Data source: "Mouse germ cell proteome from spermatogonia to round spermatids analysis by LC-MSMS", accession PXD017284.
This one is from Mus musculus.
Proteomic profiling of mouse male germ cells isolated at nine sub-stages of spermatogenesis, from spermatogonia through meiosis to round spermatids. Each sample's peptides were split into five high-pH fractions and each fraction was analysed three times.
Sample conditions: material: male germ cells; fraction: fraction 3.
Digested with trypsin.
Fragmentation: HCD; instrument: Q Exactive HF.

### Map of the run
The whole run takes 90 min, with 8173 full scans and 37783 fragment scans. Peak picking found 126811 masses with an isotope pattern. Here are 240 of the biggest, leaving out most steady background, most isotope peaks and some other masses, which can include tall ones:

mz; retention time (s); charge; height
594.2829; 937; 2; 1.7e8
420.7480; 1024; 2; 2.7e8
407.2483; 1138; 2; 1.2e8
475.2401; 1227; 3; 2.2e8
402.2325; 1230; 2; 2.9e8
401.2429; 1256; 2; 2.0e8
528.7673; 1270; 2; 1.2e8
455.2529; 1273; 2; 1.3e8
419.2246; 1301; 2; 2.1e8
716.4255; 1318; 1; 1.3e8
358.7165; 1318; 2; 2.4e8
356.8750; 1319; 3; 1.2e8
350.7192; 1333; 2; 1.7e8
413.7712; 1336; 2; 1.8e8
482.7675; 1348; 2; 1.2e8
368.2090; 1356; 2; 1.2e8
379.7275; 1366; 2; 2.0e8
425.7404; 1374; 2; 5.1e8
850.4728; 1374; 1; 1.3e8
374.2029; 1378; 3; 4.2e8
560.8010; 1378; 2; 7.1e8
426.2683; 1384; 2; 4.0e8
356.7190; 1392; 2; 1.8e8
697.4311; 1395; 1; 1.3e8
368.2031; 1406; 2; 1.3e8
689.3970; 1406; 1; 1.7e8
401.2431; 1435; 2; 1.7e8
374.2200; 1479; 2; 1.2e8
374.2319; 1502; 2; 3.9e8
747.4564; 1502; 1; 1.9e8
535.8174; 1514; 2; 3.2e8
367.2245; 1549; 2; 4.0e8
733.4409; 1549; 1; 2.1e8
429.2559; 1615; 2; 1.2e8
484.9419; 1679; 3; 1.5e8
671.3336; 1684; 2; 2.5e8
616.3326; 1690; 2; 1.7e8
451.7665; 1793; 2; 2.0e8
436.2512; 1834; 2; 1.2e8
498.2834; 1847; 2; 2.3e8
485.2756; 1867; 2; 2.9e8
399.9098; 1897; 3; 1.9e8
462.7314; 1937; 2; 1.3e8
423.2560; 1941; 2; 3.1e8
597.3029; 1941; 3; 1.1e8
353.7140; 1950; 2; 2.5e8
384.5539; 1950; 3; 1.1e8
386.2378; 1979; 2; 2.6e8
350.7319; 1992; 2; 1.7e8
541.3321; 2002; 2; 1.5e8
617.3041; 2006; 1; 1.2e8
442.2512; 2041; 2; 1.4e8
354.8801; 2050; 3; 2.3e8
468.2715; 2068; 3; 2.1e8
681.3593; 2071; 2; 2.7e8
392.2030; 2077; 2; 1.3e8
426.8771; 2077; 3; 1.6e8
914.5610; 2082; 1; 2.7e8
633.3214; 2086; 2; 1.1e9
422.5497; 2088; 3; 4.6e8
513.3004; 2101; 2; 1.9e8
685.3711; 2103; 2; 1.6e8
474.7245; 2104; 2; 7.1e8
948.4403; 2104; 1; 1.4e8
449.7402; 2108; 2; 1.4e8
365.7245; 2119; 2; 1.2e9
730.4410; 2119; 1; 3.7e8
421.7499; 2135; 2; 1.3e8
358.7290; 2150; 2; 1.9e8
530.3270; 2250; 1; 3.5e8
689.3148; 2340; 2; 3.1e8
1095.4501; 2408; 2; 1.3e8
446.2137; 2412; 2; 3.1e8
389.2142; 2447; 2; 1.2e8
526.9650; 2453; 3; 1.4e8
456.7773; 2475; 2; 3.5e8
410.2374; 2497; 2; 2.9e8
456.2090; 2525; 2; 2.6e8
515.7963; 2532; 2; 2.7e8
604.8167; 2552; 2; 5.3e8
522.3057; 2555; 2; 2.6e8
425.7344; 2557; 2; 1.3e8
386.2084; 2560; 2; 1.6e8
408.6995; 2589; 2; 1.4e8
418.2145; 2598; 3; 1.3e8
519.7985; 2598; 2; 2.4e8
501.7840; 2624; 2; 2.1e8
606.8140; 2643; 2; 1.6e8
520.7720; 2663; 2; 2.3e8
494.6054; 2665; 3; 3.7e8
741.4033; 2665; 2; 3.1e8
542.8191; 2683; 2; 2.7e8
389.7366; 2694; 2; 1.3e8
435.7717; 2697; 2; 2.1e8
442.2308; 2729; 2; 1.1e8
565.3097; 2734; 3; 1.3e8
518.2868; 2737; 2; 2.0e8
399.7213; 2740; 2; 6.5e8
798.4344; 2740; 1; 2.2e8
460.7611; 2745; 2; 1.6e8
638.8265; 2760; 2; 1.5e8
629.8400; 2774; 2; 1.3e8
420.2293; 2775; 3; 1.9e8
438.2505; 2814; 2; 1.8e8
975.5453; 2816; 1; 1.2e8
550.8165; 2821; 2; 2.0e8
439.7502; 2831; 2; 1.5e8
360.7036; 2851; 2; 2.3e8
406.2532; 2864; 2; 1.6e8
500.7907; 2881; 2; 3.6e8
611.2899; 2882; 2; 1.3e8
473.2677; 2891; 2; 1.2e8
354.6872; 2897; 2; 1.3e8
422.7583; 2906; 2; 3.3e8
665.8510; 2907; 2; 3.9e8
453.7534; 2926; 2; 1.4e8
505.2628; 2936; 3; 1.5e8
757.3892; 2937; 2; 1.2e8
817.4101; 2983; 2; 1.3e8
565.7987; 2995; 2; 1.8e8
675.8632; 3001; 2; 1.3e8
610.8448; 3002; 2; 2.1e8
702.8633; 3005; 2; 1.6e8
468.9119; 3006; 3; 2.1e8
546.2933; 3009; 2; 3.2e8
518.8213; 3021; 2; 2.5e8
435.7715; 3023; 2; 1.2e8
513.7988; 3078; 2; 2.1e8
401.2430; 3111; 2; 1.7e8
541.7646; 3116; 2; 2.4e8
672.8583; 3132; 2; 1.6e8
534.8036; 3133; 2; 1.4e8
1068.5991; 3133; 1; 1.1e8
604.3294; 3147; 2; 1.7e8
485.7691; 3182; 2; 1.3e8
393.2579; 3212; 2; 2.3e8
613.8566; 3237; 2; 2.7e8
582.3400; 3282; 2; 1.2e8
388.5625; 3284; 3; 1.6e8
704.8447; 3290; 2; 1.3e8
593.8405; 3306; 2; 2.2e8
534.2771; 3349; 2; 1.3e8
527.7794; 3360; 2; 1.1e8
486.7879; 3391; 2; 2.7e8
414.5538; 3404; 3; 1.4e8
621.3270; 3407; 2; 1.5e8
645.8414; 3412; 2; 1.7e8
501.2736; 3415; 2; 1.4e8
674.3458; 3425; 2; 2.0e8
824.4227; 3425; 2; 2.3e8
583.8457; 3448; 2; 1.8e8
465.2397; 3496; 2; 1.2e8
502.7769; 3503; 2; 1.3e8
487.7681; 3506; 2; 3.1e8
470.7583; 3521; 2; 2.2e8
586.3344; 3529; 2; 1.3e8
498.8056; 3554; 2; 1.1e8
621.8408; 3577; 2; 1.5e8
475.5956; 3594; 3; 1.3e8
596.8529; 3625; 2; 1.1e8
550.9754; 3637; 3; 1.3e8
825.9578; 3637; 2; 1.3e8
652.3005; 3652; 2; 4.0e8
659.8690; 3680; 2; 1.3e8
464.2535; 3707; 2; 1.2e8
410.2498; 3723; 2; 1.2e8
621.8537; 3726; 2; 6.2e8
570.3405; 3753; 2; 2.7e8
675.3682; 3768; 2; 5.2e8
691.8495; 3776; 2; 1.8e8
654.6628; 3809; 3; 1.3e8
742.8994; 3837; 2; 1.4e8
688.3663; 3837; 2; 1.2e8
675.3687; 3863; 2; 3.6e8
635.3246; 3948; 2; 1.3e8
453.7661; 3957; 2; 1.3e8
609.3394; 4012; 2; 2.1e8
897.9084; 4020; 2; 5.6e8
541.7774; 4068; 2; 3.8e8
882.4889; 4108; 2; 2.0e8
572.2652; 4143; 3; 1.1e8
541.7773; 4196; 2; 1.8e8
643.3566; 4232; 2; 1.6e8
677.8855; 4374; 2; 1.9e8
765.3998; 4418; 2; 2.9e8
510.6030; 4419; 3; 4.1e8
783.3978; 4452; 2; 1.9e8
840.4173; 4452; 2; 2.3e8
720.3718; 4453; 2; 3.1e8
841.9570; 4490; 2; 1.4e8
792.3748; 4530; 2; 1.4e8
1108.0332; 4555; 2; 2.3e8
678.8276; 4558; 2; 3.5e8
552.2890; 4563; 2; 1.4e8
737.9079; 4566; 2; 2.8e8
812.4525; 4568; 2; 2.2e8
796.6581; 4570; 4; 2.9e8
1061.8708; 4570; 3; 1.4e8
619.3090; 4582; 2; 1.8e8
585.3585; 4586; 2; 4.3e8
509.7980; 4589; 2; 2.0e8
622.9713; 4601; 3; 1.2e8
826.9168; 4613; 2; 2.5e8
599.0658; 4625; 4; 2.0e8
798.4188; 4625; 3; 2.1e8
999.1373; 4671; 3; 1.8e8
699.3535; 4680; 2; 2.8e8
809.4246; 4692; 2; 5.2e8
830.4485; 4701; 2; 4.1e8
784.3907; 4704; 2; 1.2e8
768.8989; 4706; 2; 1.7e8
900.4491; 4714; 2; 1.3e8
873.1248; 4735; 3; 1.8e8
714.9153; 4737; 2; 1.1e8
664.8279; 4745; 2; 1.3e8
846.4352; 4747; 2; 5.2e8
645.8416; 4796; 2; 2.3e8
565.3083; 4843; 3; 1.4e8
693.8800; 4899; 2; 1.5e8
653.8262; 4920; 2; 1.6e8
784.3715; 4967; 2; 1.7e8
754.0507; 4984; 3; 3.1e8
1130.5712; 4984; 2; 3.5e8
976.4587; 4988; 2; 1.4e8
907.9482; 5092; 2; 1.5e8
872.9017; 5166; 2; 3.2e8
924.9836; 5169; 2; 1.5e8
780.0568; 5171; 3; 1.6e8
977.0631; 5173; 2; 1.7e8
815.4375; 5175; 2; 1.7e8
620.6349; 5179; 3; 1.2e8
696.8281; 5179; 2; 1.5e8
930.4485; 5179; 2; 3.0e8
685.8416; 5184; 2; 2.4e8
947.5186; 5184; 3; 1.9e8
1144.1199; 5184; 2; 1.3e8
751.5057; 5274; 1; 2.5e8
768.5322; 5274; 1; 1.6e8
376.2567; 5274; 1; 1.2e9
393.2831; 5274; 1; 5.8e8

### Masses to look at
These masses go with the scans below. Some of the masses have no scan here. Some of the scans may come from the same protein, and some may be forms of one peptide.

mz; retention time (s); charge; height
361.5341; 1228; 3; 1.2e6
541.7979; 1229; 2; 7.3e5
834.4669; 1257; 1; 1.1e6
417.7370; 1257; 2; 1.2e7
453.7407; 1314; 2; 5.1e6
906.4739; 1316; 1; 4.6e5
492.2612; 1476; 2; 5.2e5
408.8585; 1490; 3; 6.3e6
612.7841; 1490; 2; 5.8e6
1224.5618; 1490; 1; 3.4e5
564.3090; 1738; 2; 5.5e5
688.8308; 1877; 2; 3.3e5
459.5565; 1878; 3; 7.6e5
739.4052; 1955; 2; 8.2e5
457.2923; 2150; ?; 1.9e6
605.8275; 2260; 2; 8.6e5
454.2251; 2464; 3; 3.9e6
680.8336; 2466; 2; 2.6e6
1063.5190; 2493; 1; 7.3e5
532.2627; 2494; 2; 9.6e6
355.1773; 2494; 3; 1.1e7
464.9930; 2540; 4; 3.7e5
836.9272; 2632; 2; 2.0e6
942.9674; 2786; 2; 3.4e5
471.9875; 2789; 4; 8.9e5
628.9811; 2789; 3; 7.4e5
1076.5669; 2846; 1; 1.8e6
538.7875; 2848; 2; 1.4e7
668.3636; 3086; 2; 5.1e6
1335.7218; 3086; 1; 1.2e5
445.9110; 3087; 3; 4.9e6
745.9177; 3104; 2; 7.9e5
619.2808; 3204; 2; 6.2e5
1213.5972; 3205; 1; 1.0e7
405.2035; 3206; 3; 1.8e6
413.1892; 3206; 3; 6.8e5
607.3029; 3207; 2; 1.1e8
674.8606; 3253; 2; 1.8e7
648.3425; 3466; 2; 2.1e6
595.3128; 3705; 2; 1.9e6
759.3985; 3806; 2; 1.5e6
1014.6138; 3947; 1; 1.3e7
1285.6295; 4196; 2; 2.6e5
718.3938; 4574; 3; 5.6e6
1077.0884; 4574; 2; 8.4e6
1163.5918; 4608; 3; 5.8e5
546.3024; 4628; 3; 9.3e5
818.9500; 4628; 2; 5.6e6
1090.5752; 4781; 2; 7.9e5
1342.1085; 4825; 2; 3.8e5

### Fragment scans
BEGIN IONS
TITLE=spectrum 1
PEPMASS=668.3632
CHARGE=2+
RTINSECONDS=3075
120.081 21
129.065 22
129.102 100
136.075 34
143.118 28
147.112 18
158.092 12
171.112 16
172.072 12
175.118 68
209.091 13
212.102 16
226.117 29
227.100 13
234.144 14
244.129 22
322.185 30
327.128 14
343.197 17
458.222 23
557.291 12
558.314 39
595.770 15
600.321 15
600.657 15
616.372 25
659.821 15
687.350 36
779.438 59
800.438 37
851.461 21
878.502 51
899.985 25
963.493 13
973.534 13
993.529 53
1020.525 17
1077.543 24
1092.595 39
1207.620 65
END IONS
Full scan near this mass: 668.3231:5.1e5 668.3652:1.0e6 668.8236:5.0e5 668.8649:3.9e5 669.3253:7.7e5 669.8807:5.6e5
First choice: KDVDVYSQILR [0.99]
Fragment assignments: {"175.118": "y1+", "616.372": "y5+", "779.438": "y6+", "878.502": "y7+", "993.529": "y8+", "1092.595": "y9+", "1207.620": "y10+", "244.129": "b2+", "343.197": "b3+", "458.222": "b4+", "557.291": "b5+", "158.092": "y1-NH3+", "226.117": "b2-H2O+", "227.100": "b2-NH3+", "136.075": "imm. Y"}

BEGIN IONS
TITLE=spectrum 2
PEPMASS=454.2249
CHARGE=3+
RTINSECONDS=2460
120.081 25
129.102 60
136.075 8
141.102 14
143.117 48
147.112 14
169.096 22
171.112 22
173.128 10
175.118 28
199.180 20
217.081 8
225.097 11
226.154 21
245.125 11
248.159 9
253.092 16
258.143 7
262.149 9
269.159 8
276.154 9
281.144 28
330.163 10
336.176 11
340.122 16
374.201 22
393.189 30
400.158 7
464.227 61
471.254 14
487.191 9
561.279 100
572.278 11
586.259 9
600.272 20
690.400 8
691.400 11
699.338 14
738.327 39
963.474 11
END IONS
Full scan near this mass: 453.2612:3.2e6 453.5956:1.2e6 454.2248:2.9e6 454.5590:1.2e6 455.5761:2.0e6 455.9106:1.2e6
First choice: LSHDFVTPAMSR [0.99]
Fragment assignments: {"175.118": "y1+", "262.149": "y2+", "393.189": "y3+", "464.227": "y4+", "561.279": "y5+", "281.144": "y5++", "600.272": "b5+", "699.338": "b6+", "245.125": "y2-NH3+", "173.128": "a2+", "572.278": "a5+", "141.102": "internal PA-CO", "169.096": "internal PA", "225.097": "internal SH", "253.092": "internal HD", "340.122": "internal SHD", "400.158": "internal HDF", "487.191": "internal SHDF", "120.081": "imm. F"}

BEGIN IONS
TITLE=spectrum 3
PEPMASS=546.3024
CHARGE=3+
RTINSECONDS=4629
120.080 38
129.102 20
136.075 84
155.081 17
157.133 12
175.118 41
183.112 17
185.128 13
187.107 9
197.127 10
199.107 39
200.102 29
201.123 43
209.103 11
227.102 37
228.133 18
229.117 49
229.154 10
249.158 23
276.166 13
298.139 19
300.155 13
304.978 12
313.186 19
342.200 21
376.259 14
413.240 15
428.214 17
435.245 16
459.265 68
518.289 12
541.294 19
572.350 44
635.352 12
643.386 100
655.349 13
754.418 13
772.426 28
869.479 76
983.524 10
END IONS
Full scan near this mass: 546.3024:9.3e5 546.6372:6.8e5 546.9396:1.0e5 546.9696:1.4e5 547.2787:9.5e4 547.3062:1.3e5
First choice: IDIAQLNPEALGNIR [0.99]
Fragment assignments: {"175.118": "y1+", "459.265": "y4+", "572.350": "y5+", "643.386": "y6+", "772.426": "y7+", "869.479": "y8+", "435.245": "y8++", "983.524": "y9+", "229.117": "b2+", "342.200": "b3+", "413.240": "b4+", "541.294": "b5+", "754.418": "y7-H2O+", "201.123": "a2+", "157.133": "internal IA-CO", "185.128": "internal IA", "199.107": "internal PE-CO", "200.102": "internal AQ", "227.102": "internal PE", "228.133": "internal LN", "298.139": "internal PEA", "300.155": "internal DIA", "313.186": "internal IAQ", "428.214": "internal DIAQ"}

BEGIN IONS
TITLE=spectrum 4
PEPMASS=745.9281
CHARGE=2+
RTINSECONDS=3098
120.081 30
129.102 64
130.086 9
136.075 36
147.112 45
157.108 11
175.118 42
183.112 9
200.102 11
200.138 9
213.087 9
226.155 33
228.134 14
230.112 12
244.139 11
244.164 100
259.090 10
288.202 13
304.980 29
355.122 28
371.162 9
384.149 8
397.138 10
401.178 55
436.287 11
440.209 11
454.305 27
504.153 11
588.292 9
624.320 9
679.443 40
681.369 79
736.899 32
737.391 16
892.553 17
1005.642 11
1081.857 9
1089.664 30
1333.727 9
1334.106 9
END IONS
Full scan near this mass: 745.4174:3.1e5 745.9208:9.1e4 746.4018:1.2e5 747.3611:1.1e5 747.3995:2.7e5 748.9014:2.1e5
First choice: EENLLNVPKPLPK [0.99]
Fragment assignments: {"147.112": "y1+", "244.164": "y2+", "454.305": "y4+", "679.443": "y6+", "892.553": "y8+", "1005.642": "y9+", "259.090": "b2+", "129.102": "y1-H2O+", "130.086": "y1-NH3+", "226.155": "y2-H2O+", "436.287": "y4-H2O+", "355.122": "b3-H2O+"}

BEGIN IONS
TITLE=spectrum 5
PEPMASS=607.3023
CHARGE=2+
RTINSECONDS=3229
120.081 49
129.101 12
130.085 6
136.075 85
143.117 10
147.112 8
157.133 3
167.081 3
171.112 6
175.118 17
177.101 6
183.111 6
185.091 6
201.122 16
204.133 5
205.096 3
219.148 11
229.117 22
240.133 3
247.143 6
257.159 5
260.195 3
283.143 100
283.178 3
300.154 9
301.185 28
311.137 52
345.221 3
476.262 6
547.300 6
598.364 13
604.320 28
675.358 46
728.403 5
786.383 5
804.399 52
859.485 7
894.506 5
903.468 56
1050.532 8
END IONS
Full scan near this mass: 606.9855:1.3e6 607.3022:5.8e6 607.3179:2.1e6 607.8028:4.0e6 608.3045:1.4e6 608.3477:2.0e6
First choice: YFVEAGAMAVR [0.99]
Fragment assignments: {"175.118": "y1+", "345.221": "y3+", "476.262": "y4+", "547.300": "y5+", "604.320": "y6+", "675.358": "y7+", "804.399": "y8+", "903.468": "y9+", "1050.532": "y10+", "311.137": "b2+", "257.159": "y2-NH3+", "786.383": "y8-H2O+", "283.143": "a2+", "143.117": "internal AV-CO", "171.112": "internal AV", "201.122": "internal VE-CO", "219.148": "internal FV-CO", "229.117": "internal VE", "247.143": "internal FV", "300.154": "internal VEA", "120.081": "imm. F", "136.075": "imm. Y"}

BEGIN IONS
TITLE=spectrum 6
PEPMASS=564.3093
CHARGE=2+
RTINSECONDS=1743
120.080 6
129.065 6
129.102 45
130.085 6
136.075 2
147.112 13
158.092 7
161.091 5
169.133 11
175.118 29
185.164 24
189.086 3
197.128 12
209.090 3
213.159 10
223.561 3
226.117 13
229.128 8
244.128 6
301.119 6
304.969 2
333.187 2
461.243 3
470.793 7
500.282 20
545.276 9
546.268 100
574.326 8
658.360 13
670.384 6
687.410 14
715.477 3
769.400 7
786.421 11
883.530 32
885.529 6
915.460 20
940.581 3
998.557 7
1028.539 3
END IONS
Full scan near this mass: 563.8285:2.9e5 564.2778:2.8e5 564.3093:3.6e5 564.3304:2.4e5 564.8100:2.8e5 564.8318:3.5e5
First choice: VLEQLNQQR [0.99]
Fragment assignments: {"175.118": "y1+", "545.276": "y4+", "658.360": "y5+", "786.421": "y6+", "915.460": "y7+", "1028.539": "y8+", "213.159": "b2+", "158.092": "y1-NH3+", "185.164": "a2+"}
Further peaks fit a co-eluting peptide: KDPVLLQGTR/2 at m/z 563.83, with b2+ 244.128, y3+ 333.187, y4+ 461.243, y5+ 574.326, y6+ 687.410, y8+ 883.530, y9+ 998.557

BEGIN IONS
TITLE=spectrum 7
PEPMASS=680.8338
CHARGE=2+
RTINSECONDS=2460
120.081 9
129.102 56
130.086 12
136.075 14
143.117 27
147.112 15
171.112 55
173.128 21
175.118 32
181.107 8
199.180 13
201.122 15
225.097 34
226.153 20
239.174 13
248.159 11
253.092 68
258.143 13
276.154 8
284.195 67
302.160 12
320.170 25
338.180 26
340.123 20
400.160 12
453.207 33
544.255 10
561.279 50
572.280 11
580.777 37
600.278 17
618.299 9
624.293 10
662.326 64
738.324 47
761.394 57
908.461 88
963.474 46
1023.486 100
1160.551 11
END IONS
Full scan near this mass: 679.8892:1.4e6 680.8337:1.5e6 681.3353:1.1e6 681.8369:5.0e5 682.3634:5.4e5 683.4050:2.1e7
Same neutral mass as scan 2, at another charge and at about the same time. The peaks in common include scan 2's b5+, y1+ and y5+.
First choice: LSHDFVTPAMSR [0.99]
Fragment assignments: {"175.118": "y1+", "561.279": "y5+", "662.326": "y6+", "761.394": "y7+", "908.461": "y8+", "1023.486": "y9+", "1160.551": "y10+", "580.777": "y10++", "624.293": "y11++", "201.122": "b2+", "338.180": "b3+", "453.207": "b4+", "600.278": "b5+", "544.255": "y5-NH3+", "320.170": "b3-H2O+", "173.128": "a2+", "572.280": "a5+", "225.097": "internal SH", "253.092": "internal HD", "340.123": "internal SHD", "400.160": "internal HDF", "120.081": "imm. F"}

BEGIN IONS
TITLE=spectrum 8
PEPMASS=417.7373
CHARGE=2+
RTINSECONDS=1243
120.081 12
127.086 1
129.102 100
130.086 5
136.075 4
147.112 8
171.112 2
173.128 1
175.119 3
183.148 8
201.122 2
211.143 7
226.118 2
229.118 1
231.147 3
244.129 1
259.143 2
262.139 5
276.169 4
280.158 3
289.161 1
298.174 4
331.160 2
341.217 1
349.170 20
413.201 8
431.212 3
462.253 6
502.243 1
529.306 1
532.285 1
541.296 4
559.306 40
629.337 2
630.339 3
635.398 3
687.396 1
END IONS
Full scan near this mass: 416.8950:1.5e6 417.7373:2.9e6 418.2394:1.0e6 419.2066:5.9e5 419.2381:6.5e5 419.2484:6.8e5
First choice: FKPLSDK [0.99]
Fragment assignments: {"147.112": "y1+", "262.139": "y2+", "349.170": "y3+", "462.253": "y4+", "559.306": "y5+", "280.158": "y5++", "687.396": "y6+", "276.169": "b2+", "129.102": "y1-H2O+", "130.086": "y1-NH3+", "244.129": "y2-H2O+", "331.160": "y3-H2O+", "541.296": "y5-H2O+", "259.143": "b2-NH3+", "173.128": "internal LS-CO", "183.148": "internal PL-CO", "201.122": "internal LS", "211.143": "internal PL", "298.174": "internal PLS", "413.201": "internal PLSD", "120.081": "imm. F"}

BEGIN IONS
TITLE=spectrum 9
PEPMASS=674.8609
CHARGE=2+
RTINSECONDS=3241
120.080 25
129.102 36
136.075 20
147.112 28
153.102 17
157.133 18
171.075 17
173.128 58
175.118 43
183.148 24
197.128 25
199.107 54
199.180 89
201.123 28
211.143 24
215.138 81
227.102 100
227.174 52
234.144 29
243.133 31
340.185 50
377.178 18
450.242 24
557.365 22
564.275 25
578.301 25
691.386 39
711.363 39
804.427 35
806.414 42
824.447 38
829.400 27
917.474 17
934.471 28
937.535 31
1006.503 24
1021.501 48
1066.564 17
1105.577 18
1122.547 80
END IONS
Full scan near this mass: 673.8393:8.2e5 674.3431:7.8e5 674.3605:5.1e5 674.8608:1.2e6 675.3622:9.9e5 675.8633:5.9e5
First choice: LLTSQDLQFQR [0.99]
Fragment assignments: {"175.118": "y1+", "450.242": "y3+", "578.301": "y4+", "691.386": "y5+", "806.414": "y6+", "934.471": "y7+", "1021.501": "y8+", "1122.547": "y9+", "227.174": "b2+", "199.180": "a2+", "120.080": "imm. F"}

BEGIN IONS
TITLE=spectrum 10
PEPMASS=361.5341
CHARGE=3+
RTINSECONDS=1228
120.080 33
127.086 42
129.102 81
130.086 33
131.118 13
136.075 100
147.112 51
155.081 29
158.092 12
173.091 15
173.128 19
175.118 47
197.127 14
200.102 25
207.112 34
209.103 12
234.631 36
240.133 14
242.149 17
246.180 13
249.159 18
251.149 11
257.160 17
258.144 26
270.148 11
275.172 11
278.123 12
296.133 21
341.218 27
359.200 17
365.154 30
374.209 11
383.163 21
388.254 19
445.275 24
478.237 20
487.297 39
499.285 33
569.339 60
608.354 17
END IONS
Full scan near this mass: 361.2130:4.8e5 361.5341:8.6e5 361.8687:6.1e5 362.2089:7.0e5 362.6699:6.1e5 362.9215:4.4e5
First choice: SAHSIAQLQK [0.99]
Fragment assignments: {"147.112": "y1+", "275.172": "y2+", "388.254": "y3+", "296.133": "b3+", "383.163": "b4+", "129.102": "y1-H2O+", "130.086": "y1-NH3+", "257.160": "y2-H2O+", "258.144": "y2-NH3+", "499.285": "y4-NH3+", "278.123": "b3-H2O+", "365.154": "b4-H2O+", "478.237": "b5-H2O+"}

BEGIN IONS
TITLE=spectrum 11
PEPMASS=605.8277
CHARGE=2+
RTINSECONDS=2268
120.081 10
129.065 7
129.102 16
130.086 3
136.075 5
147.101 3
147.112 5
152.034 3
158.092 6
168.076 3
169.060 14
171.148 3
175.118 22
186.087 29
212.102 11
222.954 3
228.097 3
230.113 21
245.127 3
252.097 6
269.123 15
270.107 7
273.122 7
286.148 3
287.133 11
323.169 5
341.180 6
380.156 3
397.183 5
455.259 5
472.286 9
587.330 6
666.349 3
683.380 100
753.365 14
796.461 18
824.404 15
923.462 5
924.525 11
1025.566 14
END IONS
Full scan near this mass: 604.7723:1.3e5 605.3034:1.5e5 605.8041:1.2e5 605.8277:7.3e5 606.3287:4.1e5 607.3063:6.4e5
First choice: GQTQIPNPSLR [0.99]
Fragment assignments: {"175.118": "y1+", "472.286": "y4+", "683.380": "y6+", "796.461": "y7+", "924.525": "y8+", "1025.566": "y9+", "186.087": "b2+", "287.133": "b3+", "923.462": "b9+", "455.259": "y4-NH3+", "666.349": "y6-NH3+", "168.076": "b2-H2O+", "169.060": "b2-NH3+", "269.123": "b3-H2O+", "270.107": "b3-NH3+", "397.183": "b4-H2O+", "158.092": "a2+", "212.102": "internal PN", "230.113": "internal QT"}

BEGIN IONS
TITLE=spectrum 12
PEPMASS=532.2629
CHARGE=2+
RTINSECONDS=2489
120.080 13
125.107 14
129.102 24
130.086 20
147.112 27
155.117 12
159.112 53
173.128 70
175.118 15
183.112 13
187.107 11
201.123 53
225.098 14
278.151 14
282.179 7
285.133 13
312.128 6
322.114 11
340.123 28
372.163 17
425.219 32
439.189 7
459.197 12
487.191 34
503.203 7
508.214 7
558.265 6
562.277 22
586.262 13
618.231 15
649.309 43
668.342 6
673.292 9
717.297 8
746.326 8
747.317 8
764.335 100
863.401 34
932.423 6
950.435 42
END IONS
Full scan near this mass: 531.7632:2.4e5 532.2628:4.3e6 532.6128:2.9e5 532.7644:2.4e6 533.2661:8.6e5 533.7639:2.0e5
First choice: LSVN(+0.98)SHFMK [0.99]
Fragment assignments: {"147.112": "y1+", "278.151": "y2+", "425.219": "y3+", "562.277": "y4+", "649.309": "y5+", "764.335": "y6+", "863.401": "y7+", "950.435": "y8+", "201.123": "b2+", "129.102": "y1-H2O+", "130.086": "y1-NH3+", "746.326": "y6-H2O+", "932.423": "y8-H2O+", "183.112": "b2-H2O+", "282.179": "b3-H2O+", "173.128": "a2+", "159.112": "internal SV-CO", "187.107": "internal SV", "225.098": "internal SH", "285.133": "internal HF", "322.114": "internal N(+0.98)SH-H2O", "340.123": "internal N(+0.98)SH", "372.163": "internal SHF", "439.189": "internal VN(+0.98)SH", "487.191": "internal N(+0.98)SHF", "503.203": "internal SHFM", "120.080": "imm. F"}

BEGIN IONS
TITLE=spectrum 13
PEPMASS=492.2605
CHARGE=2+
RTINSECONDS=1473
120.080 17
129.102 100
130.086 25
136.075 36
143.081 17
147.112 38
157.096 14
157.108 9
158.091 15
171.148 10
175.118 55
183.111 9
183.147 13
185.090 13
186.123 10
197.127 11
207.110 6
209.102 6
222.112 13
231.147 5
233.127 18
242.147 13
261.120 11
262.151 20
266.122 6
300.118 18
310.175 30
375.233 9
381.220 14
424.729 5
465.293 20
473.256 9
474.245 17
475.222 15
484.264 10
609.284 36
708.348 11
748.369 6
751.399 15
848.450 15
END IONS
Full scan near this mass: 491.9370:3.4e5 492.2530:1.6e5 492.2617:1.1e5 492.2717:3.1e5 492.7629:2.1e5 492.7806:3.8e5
First choice: KFVPSDYK [0.98]
Fragment assignments: {"147.112": "y1+", "310.175": "y2+", "609.284": "y5+", "708.348": "y6+", "375.233": "b3+", "129.102": "y1-H2O+", "130.086": "y1-NH3+", "300.118": "internal PSD", "120.080": "imm. F", "136.075": "imm. Y"}

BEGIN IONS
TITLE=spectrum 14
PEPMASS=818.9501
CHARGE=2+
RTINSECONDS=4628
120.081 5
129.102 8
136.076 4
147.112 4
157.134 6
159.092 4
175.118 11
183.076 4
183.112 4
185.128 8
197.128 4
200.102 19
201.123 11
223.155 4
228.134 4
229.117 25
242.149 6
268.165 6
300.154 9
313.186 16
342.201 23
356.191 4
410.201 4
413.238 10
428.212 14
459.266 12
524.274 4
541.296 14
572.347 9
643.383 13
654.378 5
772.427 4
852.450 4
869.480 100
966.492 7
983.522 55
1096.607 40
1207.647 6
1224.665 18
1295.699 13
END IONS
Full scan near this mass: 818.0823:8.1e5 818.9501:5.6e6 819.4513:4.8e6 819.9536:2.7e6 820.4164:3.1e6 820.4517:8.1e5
Same neutral mass as scan 3, in a different charge state and at about the same time. Recurring here: scan 3's b5+, y1+, y4+, y5+, y6+, y7+, y8+ and y9+.
First choice: IDIAQLNPEALGNIR [0.99]
Fragment assignments: {"175.118": "y1+", "459.266": "y4+", "572.347": "y5+", "643.383": "y6+", "772.427": "y7+", "869.480": "y8+", "983.522": "y9+", "1096.607": "y10+", "1224.665": "y11+", "1295.699": "y12+", "229.117": "b2+", "342.201": "b3+", "413.238": "b4+", "541.296": "b5+", "654.378": "b6+", "852.450": "y8-NH3+", "966.492": "y9-NH3+", "1207.647": "y11-NH3+", "524.274": "b5-NH3+", "201.123": "a2+", "157.134": "internal IA-CO", "185.128": "internal IA", "200.102": "internal AQ", "228.134": "internal LN", "242.149": "internal QL", "300.154": "internal DIA", "313.186": "internal IAQ", "356.191": "internal QLN", "428.212": "internal DIAQ"}

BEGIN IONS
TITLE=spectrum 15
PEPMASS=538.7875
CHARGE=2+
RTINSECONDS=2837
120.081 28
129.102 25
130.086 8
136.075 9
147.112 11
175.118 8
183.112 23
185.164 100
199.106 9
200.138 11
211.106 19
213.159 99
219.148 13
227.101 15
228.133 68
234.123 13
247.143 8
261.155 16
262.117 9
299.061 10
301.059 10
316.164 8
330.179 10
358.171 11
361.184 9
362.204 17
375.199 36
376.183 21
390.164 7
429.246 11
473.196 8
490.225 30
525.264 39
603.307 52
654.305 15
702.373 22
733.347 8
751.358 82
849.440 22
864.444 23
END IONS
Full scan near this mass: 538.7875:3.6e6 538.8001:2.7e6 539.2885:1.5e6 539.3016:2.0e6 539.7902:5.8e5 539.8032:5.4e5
First choice: INFVIDNNK [0.99]
Fragment assignments: {"147.112": "y1+", "261.155": "y2+", "490.225": "y4+", "603.307": "y5+", "849.440": "y7+", "228.133": "b2+", "375.199": "b3+", "702.373": "b6+", "129.102": "y1-H2O+", "130.086": "y1-NH3+", "473.196": "y4-NH3+", "211.106": "b2-NH3+", "358.171": "b3-NH3+", "200.138": "a2+", "361.184": "internal NFV", "120.081": "imm. F"}

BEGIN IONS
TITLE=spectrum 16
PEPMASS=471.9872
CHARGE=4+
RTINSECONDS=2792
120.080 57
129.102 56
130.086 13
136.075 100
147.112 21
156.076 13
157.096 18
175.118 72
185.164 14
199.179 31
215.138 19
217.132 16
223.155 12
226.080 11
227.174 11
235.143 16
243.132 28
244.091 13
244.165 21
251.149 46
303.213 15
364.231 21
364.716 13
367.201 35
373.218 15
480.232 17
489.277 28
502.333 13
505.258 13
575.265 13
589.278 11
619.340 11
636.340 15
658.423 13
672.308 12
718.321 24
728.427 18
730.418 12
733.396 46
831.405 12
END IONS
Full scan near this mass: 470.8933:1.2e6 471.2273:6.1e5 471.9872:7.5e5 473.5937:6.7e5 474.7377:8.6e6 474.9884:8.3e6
First choice: LHLQGQTMQDPFGEKR [0.90]
Fragment assignments: {"175.118": "y1+", "303.213": "y2+", "489.277": "y4+", "636.340": "y5+", "733.396": "y6+", "367.201": "y6++", "251.149": "b2+", "364.231": "b3+", "831.405": "y7-NH3+", "480.232": "y8-NH3++", "223.155": "a2+", "120.080": "imm. F"}

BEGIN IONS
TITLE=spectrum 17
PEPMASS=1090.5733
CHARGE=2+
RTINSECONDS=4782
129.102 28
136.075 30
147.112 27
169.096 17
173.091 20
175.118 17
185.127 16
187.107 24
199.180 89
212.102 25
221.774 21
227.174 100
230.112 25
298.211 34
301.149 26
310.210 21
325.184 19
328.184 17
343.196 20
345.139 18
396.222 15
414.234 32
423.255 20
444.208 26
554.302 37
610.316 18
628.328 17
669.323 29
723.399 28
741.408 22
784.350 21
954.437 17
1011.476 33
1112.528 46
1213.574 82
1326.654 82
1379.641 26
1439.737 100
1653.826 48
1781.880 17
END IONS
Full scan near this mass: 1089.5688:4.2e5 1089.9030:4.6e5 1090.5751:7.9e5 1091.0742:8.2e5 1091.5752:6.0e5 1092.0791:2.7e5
First choice: ILATGAN(+0.98)VILTTGGIDDMYLK [0.98]
Fragment assignments: {"147.112": "y1+", "423.255": "y3+", "554.302": "y4+", "669.323": "y5+", "784.350": "y6+", "1011.476": "y9+", "1112.528": "y10+", "1213.574": "y11+", "1326.654": "y12+", "1439.737": "y13+", "1653.826": "y15+", "1781.880": "y17+", "227.174": "b2+", "298.211": "b3+", "741.408": "b8+", "129.102": "y1-H2O+", "723.399": "b8-H2O+", "199.180": "a2+", "173.091": "internal AT", "185.127": "internal LA", "212.102": "internal ATG-H2O", "230.112": "internal ATG", "301.149": "internal ATGA", "328.184": "internal N(+0.98)VI", "343.196": "internal LATG", "345.139": "internal TGAN(+0.98)", "136.075": "imm. Y"}

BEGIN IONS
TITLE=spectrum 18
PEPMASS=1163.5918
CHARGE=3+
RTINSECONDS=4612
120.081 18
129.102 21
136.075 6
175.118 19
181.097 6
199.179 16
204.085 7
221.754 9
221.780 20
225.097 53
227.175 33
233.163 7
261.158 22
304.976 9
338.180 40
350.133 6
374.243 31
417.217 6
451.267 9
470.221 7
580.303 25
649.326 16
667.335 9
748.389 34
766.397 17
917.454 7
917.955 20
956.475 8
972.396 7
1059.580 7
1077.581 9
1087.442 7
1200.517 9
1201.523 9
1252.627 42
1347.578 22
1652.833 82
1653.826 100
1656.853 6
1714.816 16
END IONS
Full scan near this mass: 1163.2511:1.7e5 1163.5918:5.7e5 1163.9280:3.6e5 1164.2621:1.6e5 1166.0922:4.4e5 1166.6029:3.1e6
First choice: SHILESVPTLPGSVEAGVSFDLPAQADTLHSANK as its M+1 isotope [0.90]
Fragment assignments: {"261.158": "y2+", "956.475": "y9+", "1252.627": "y12+", "1714.816": "y16+", "225.097": "b2+", "338.180": "b3+", "451.267": "b4+", "580.303": "b5+", "667.335": "b6+", "766.397": "b7+", "1077.581": "b10+", "129.102": "y1-H2O+", "470.221": "y9-NH3++", "649.326": "b6-H2O+", "748.389": "b7-H2O+", "1059.580": "b10-H2O+", "1656.853": "b17-H2O+", "199.179": "internal IL-CO", "227.175": "internal IL", "350.133": "internal SFD", "120.081": "imm. F"}

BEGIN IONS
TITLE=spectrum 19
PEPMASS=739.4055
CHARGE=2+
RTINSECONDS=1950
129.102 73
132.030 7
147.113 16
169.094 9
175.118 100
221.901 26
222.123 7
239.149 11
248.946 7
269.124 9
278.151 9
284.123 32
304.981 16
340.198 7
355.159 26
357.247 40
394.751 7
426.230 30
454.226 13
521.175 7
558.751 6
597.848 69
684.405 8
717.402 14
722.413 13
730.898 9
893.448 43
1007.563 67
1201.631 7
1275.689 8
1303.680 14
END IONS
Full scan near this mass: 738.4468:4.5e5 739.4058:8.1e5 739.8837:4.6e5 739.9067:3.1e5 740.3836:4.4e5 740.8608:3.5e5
First choice: APDAVPSRPTTPLR [0.90]
Fragment assignments: {"175.118": "y1+", "684.405": "y6+", "597.848": "y11++", "169.094": "b2+", "284.123": "b3+", "355.159": "b4+", "454.226": "b5+", "1303.680": "b13+", "1007.563": "y9-NH3+", "426.230": "a5+", "1275.689": "a13+", "730.898": "prec-NH3++"}

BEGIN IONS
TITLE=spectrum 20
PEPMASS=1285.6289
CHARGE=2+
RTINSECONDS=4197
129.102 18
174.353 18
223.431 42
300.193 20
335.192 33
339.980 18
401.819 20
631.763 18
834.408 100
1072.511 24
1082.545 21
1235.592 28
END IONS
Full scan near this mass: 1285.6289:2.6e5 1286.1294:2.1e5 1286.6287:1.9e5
First choice: LDSGLATTSFAASLYHTPSDTVTSK [0.60] or other [0.40]
Fragment assignments: {"335.192": "y3+", "834.408": "y8+", "1072.511": "y10+", "1235.592": "y11+", "129.102": "y1-H2O+"}

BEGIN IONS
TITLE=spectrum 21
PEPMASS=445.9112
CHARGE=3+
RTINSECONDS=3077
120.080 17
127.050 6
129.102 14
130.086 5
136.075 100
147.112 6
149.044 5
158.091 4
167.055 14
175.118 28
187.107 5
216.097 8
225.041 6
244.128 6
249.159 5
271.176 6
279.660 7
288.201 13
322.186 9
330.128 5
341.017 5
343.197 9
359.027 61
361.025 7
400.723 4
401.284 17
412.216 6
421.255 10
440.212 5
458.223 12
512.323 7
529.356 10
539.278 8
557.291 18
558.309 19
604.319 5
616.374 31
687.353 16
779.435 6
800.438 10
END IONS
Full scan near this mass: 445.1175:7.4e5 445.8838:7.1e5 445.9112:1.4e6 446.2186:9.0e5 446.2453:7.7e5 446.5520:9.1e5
Same neutral mass as scan 1, at another charge and at about the same time. Recurring here: scan 1's b2+, b3+, b4+, b5+, y1+, y5+ and y6+.
First choice: KDVDVYSQILR [0.99]
Fragment assignments: {"175.118": "y1+", "288.201": "y2+", "401.284": "y3+", "616.374": "y5+", "779.435": "y6+", "604.319": "y10++", "244.128": "b2+", "343.197": "b3+", "458.223": "b4+", "557.291": "b5+", "158.091": "y1-NH3+", "271.176": "y2-NH3+", "512.323": "y4-NH3+", "440.212": "b4-H2O+", "539.278": "b5-H2O+", "216.097": "internal SQ", "330.128": "internal DVD", "136.075": "imm. Y"}

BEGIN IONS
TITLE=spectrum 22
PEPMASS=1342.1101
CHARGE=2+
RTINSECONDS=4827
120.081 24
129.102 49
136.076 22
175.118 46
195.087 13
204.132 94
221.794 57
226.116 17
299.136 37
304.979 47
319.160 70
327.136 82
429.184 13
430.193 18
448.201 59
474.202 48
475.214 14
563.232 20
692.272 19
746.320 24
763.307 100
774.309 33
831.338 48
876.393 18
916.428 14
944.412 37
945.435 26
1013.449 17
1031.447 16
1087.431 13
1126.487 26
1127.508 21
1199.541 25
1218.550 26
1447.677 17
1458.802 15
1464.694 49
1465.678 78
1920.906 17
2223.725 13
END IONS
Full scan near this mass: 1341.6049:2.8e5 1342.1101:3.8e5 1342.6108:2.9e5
First choice: YYFYHGLSWPQLSYIAEDEDGK as its M+2 isotope [0.99]
Fragment assignments: {"204.132": "y2+", "319.160": "y3+", "448.201": "y4+", "563.232": "y5+", "692.272": "y6+", "763.307": "y7+", "876.393": "y8+", "1126.487": "y10+", "1464.694": "y13+", "327.136": "b2+", "474.202": "b3+", "774.309": "b5+", "831.338": "b6+", "944.412": "b7+", "1031.447": "b8+", "129.102": "y1-H2O+", "430.193": "y4-H2O+", "1447.677": "y13-NH3+", "945.435": "y17-H2O++", "1013.449": "b8-H2O+", "1199.541": "b9-H2O+", "299.136": "a2+", "916.428": "a7+", "195.087": "internal HG", "226.116": "internal PQ", "120.081": "imm. F", "136.076": "imm. Y"}

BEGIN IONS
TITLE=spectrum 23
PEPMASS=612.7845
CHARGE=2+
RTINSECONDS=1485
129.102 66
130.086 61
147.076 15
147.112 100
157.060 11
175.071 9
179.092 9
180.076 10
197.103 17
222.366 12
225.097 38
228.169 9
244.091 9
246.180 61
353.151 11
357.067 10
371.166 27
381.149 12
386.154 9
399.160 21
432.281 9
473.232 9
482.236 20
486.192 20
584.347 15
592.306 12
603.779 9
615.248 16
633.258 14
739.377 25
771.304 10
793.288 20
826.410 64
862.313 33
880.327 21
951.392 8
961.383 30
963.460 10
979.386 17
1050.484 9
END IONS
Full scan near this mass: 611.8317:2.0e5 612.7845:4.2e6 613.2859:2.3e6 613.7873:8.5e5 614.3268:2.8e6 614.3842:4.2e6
First choice: SSSHSFC(+57.02)SVVK [0.99]
Fragment assignments: {"147.112": "y1+", "246.180": "y2+", "432.281": "y4+", "592.306": "y5+", "739.377": "y6+", "826.410": "y7+", "963.460": "y8+", "482.236": "y8++", "1050.484": "y9+", "175.071": "b2+", "399.160": "b4+", "486.192": "b5+", "633.258": "b6+", "793.288": "b7+", "880.327": "b8+", "979.386": "b9+", "129.102": "y1-H2O+", "130.086": "y1-NH3+", "228.169": "y2-H2O+", "473.232": "y8-H2O++", "157.060": "b2-H2O+", "244.091": "b3-H2O+", "381.149": "b4-H2O+", "615.248": "b6-H2O+", "862.313": "b8-H2O+", "961.383": "b9-H2O+", "147.076": "a2+", "371.166": "a4+", "951.392": "a9+", "603.779": "prec-H2O++", "197.103": "internal SH-CO", "225.097": "internal SH"}

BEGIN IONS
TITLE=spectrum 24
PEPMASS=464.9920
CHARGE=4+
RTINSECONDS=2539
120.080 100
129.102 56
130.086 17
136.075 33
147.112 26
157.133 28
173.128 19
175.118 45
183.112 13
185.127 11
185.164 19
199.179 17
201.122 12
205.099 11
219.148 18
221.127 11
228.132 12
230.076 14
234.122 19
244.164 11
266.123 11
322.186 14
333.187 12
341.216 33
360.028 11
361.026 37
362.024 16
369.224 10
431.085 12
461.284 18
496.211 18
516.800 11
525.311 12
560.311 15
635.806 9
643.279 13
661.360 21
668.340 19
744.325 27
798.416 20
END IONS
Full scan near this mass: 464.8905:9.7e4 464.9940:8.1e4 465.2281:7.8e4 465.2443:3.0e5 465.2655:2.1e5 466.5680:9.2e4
First choice: INFVIDN(+0.98)NKHTGAVSAR [0.45] or INFVIDNN(+0.98)KHTGAVSAR [0.40] or other [0.15]
Localization is not certain.
Fragment assignments (top candidate): {"175.118": "y1+", "333.187": "y3+", "560.311": "y6+", "661.360": "y7+", "798.416": "y8+", "635.806": "y12++", "228.132": "b2+", "120.080": "imm. F"}

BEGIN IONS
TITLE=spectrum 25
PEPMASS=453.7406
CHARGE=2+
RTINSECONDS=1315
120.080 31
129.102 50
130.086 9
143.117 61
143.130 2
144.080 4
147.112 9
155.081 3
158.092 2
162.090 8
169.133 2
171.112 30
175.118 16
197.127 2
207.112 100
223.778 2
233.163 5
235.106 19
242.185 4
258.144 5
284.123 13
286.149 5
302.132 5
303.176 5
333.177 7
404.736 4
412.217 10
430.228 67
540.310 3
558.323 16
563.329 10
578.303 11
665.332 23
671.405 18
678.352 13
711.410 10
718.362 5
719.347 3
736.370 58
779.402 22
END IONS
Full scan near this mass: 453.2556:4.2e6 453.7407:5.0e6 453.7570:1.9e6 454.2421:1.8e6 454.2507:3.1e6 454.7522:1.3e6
First choice: AVASFQQR [0.99]
Fragment assignments: {"175.118": "y1+", "303.176": "y2+", "578.303": "y4+", "665.332": "y5+", "736.370": "y6+", "171.112": "b2+", "158.092": "y1-NH3+", "286.149": "y2-NH3+", "718.362": "y6-H2O+", "719.347": "y6-NH3+", "143.117": "a2+", "258.144": "internal VAS", "120.080": "imm. F"}
Further peaks fit a co-eluting peptide: SFLKPGEK/2 at m/z 453.26, with y1+ 147.112, b2+ 235.106, y3+ 333.177, y4+ 430.228, y5+ 558.323, y6+ 671.405

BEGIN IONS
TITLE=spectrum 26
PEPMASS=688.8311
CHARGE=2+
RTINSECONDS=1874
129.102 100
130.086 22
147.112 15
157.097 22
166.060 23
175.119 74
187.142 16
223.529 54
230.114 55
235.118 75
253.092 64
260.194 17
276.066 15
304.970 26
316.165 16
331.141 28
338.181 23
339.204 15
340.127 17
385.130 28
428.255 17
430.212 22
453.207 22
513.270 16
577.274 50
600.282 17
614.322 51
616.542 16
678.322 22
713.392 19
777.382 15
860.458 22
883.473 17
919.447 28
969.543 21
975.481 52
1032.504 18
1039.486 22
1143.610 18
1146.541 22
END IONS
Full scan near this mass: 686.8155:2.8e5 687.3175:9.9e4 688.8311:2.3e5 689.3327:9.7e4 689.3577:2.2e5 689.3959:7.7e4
Relative to scan 7, this peptide measures about 15.99 Da heavier. Recurring here: that scan's b3+, b4+, b5+ and y1+. Moved by the same mass: scan 7's y5+ to 577.274, y6+ to 678.322, y9+ to 1039.486.
First choice: LSHDFVTPAM(+15.99)SR [0.99]
Fragment assignments: {"175.119": "y1+", "577.274": "y5+", "678.322": "y6+", "1039.486": "y9+", "338.181": "b3+", "453.207": "b4+", "600.282": "b5+", "614.322": "y6-CH4SO+", "713.392": "y7-CH4SO+", "860.458": "y8-CH4SO+", "975.481": "y9-CH4SO+", "340.127": "internal SHD"}

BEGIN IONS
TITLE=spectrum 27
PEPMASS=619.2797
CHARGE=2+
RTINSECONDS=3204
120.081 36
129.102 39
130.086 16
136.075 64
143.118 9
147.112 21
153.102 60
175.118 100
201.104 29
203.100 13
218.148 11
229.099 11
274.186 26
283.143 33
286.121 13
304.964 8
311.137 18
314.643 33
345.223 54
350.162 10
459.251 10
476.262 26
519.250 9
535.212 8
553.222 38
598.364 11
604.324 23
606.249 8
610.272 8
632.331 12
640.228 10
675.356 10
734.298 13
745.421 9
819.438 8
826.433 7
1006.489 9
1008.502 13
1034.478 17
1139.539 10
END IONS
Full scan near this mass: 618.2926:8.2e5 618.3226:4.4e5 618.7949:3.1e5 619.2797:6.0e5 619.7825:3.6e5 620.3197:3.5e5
Against scan 5, the neutral mass is about 23.95 Da heavier. Recurring here: scan 5's b2+, y1+, y3+, y4+, y6+ and y7+.
First choice: YFVEAGAMAVR with an aluminium ion in place of three protons (+23.958 Da) (unlocalised) [0.90]
Fragment assignments: {"175.118": "y1+", "274.186": "y2+", "345.223": "y3+", "476.262": "y4+", "604.324": "y6+", "675.356": "y7+", "311.137": "b2+", "283.143": "a2+", "610.272": "prec-H2O++", "120.081": "imm. F", "136.075": "imm. Y"}

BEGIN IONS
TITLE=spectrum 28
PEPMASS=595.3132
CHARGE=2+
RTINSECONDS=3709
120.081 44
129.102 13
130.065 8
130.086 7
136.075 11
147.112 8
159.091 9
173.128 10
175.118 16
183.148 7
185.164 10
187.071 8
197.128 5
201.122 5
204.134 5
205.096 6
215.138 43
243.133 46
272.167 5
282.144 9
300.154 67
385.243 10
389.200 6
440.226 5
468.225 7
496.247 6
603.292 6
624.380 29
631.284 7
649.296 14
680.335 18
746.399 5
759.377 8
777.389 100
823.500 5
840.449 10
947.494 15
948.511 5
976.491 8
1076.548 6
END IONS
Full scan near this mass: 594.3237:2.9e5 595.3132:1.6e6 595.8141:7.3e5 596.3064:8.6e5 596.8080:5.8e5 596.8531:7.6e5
First choice: IEGLPPSWYK [0.99]
Fragment assignments: {"147.112": "y1+", "680.335": "y5+", "777.389": "y6+", "389.200": "y6++", "947.494": "y8+", "243.133": "b2+", "300.154": "b3+", "129.102": "y1-H2O+", "130.086": "y1-NH3+", "759.377": "y6-H2O+", "282.144": "b3-H2O+", "215.138": "a2+", "187.071": "internal EG", "468.225": "internal PPSW", "631.284": "internal PPSWY", "136.075": "imm. Y", "159.091": "imm. W"}

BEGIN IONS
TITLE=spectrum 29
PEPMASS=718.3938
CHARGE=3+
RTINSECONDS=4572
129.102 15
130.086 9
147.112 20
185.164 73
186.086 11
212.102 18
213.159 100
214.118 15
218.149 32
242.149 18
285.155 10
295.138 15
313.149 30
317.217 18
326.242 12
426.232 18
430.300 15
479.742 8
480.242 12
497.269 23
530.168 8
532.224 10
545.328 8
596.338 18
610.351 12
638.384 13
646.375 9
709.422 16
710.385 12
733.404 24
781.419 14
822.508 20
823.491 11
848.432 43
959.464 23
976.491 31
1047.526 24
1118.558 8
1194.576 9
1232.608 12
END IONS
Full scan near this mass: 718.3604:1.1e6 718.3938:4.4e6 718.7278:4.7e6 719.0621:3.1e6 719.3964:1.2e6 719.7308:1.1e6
First choice: LVIPNTLAVNAAQDSTDLVAK [0.99]
Fragment assignments: {"147.112": "y1+", "218.149": "y2+", "317.217": "y3+", "430.300": "y4+", "545.328": "y5+", "646.375": "y6+", "733.404": "y7+", "848.432": "y8+", "976.491": "y9+", "1047.526": "y10+", "1118.558": "y11+", "1232.608": "y12+", "213.159": "b2+", "326.242": "b3+", "638.384": "b6+", "822.508": "b8+", "129.102": "y1-H2O+", "130.086": "y1-NH3+", "959.464": "y9-NH3+", "479.742": "y9-H2O++", "185.164": "a2+", "186.086": "internal NA", "212.102": "internal PN", "214.118": "internal VN", "285.155": "internal AVN", "295.138": "internal PNT-H2O", "313.149": "internal PNT", "426.232": "internal IPNT", "497.269": "internal PNTLA", "596.338": "internal PNTLAV"}

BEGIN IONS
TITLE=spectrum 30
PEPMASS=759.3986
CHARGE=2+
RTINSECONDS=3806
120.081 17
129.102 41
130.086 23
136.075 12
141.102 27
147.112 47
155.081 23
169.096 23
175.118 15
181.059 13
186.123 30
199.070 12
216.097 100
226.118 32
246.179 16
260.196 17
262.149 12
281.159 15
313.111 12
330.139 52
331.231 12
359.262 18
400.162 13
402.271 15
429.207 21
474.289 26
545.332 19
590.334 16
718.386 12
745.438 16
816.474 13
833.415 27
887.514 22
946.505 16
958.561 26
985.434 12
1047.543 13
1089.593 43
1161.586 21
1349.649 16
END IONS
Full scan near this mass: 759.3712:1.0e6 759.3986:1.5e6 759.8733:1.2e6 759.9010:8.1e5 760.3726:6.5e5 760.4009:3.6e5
First choice: SQNVMAAASIAN(+0.98)IVK [0.99]
Fragment assignments: {"147.112": "y1+", "246.179": "y2+", "359.262": "y3+", "474.289": "y4+", "545.332": "y5+", "745.438": "y7+", "816.474": "y8+", "887.514": "y9+", "958.561": "y10+", "1089.593": "y11+", "216.097": "b2+", "330.139": "b3+", "429.207": "b4+", "129.102": "y1-H2O+", "130.086": "y1-NH3+", "199.070": "b2-NH3+", "313.111": "b3-NH3+"}

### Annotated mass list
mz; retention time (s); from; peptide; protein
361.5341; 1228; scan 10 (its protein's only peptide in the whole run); SAHSIAQLQK; Tmcc3 (rests on one peptide)
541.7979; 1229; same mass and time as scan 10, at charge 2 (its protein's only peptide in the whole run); SAHSIAQLQK; Tmcc3 (rests on one peptide)
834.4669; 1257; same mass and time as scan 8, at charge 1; FKPLSDK; Rfc4
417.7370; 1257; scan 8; FKPLSDK; Rfc4
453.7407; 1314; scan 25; AVASFQQR; Ddx54
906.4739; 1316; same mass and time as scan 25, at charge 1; AVASFQQR; Ddx54
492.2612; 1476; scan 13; KFVPSDYK; Tatdn2
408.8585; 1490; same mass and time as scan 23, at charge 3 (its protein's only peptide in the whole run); SSSHSFC(+57.02)SVVK; Sfr1 (rests on one peptide)
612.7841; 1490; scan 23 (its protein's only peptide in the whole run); SSSHSFC(+57.02)SVVK; Sfr1 (rests on one peptide)
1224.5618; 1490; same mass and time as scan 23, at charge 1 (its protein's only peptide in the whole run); SSSHSFC(+57.02)SVVK; Sfr1 (rests on one peptide)
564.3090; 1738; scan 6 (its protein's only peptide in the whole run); VLEQLNQQR; Zbtb17 (rests on one peptide)
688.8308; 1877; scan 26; LSHDFVTPAM(+15.99)SR; Cdca8
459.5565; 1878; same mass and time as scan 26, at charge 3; LSHDFVTPAM(+15.99)SR; Cdca8
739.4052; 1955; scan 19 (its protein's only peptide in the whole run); APDAVPSRPTTPLR; Pasd1 (rests on one peptide)
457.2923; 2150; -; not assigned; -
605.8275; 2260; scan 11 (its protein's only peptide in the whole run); GQTQIPNPSLR; Mterf4 (rests on one peptide)
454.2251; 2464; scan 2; LSHDFVTPAMSR; Cdca8
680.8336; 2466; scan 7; LSHDFVTPAMSR; Cdca8
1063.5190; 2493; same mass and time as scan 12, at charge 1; LSVN(+0.98)SHFMK; Ndufab1
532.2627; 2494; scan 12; LSVN(+0.98)SHFMK; Ndufab1
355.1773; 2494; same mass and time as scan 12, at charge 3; LSVN(+0.98)SHFMK; Ndufab1
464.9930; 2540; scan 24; INFVIDN(+0.98)NKHTGAVSAR (site uncertain); Csde1
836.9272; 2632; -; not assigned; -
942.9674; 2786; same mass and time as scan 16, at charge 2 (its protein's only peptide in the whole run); LHLQGQTMQDPFGEKR; Ube2z (rests on one peptide)
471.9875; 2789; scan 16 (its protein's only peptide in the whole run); LHLQGQTMQDPFGEKR; Ube2z (rests on one peptide)
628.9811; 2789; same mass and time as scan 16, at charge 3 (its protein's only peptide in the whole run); LHLQGQTMQDPFGEKR; Ube2z (rests on one peptide)
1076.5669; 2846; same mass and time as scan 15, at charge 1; INFVIDNNK; Csde1
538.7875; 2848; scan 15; INFVIDNNK; Csde1
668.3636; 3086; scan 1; KDVDVYSQILR; Nup85
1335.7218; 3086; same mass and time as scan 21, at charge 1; KDVDVYSQILR; Nup85
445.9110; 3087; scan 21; KDVDVYSQILR; Nup85
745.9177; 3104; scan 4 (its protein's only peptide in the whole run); EENLLNVPKPLPK; Crtc3 (rests on one peptide)
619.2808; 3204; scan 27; YFVEAGAMAVR plus an aluminium ion in place of three protons (+23.958 Da), site not determined; Tcp1
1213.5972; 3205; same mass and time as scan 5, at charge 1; YFVEAGAMAVR; Tcp1
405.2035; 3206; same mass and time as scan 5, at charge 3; YFVEAGAMAVR; Tcp1
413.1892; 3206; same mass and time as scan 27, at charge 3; YFVEAGAMAVR with an aluminium ion in place of three protons (+23.958 Da); the site is not settled; Tcp1
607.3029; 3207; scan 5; YFVEAGAMAVR; Tcp1
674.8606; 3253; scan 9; LLTSQDLQFQR; Setx
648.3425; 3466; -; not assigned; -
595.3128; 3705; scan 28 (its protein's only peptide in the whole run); IEGLPPSWYK; Pqbp1 (rests on one peptide)
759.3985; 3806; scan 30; SQNVMAAASIAN(+0.98)IVK; Tcp1
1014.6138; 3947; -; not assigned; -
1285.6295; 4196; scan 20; LDSGLATTSFAASLYHTPSDTVTSK (uncertain); Setx, if the peptide is right
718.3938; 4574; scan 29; LVIPNTLAVNAAQDSTDLVAK; Tcp1
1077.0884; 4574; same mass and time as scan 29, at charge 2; LVIPNTLAVNAAQDSTDLVAK; Tcp1
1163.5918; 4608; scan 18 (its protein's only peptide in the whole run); SHILESVPTLPGSVEAGVSFDLPAQADTLHSANK as its M+1 isotope; Washc2 (rests on one peptide)
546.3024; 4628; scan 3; IDIAQLNPEALGNIR; Cdca8
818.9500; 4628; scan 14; IDIAQLNPEALGNIR; Cdca8
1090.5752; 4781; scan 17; ILATGAN(+0.98)VILTTGGIDDMYLK; Tcp1
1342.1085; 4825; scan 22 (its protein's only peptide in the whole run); YYFYHGLSWPQLSYIAEDEDGK as its M+2 isotope; Naa11 (rests on one peptide)

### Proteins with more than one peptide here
- Scans 2, 3, 7, 14 and 26: 2 peptides of Borealin (Cdca8, Q8BHX3). These scans cover residues 174-185 and 258-272 of its 289 residues.
- Scans 5, 17, 27, 29 and 30: 4 peptides of T-complex protein 1 subunit alpha (Tcp1, P11983). These scans cover residues 19-33, 278-309 and 446-466 of its 556 residues.
- Scans 15 and 24: 2 peptides of Cold shock domain-containing protein E1 (Csde1, Q91W50). These scans cover residues 158-174 of its 798 residues.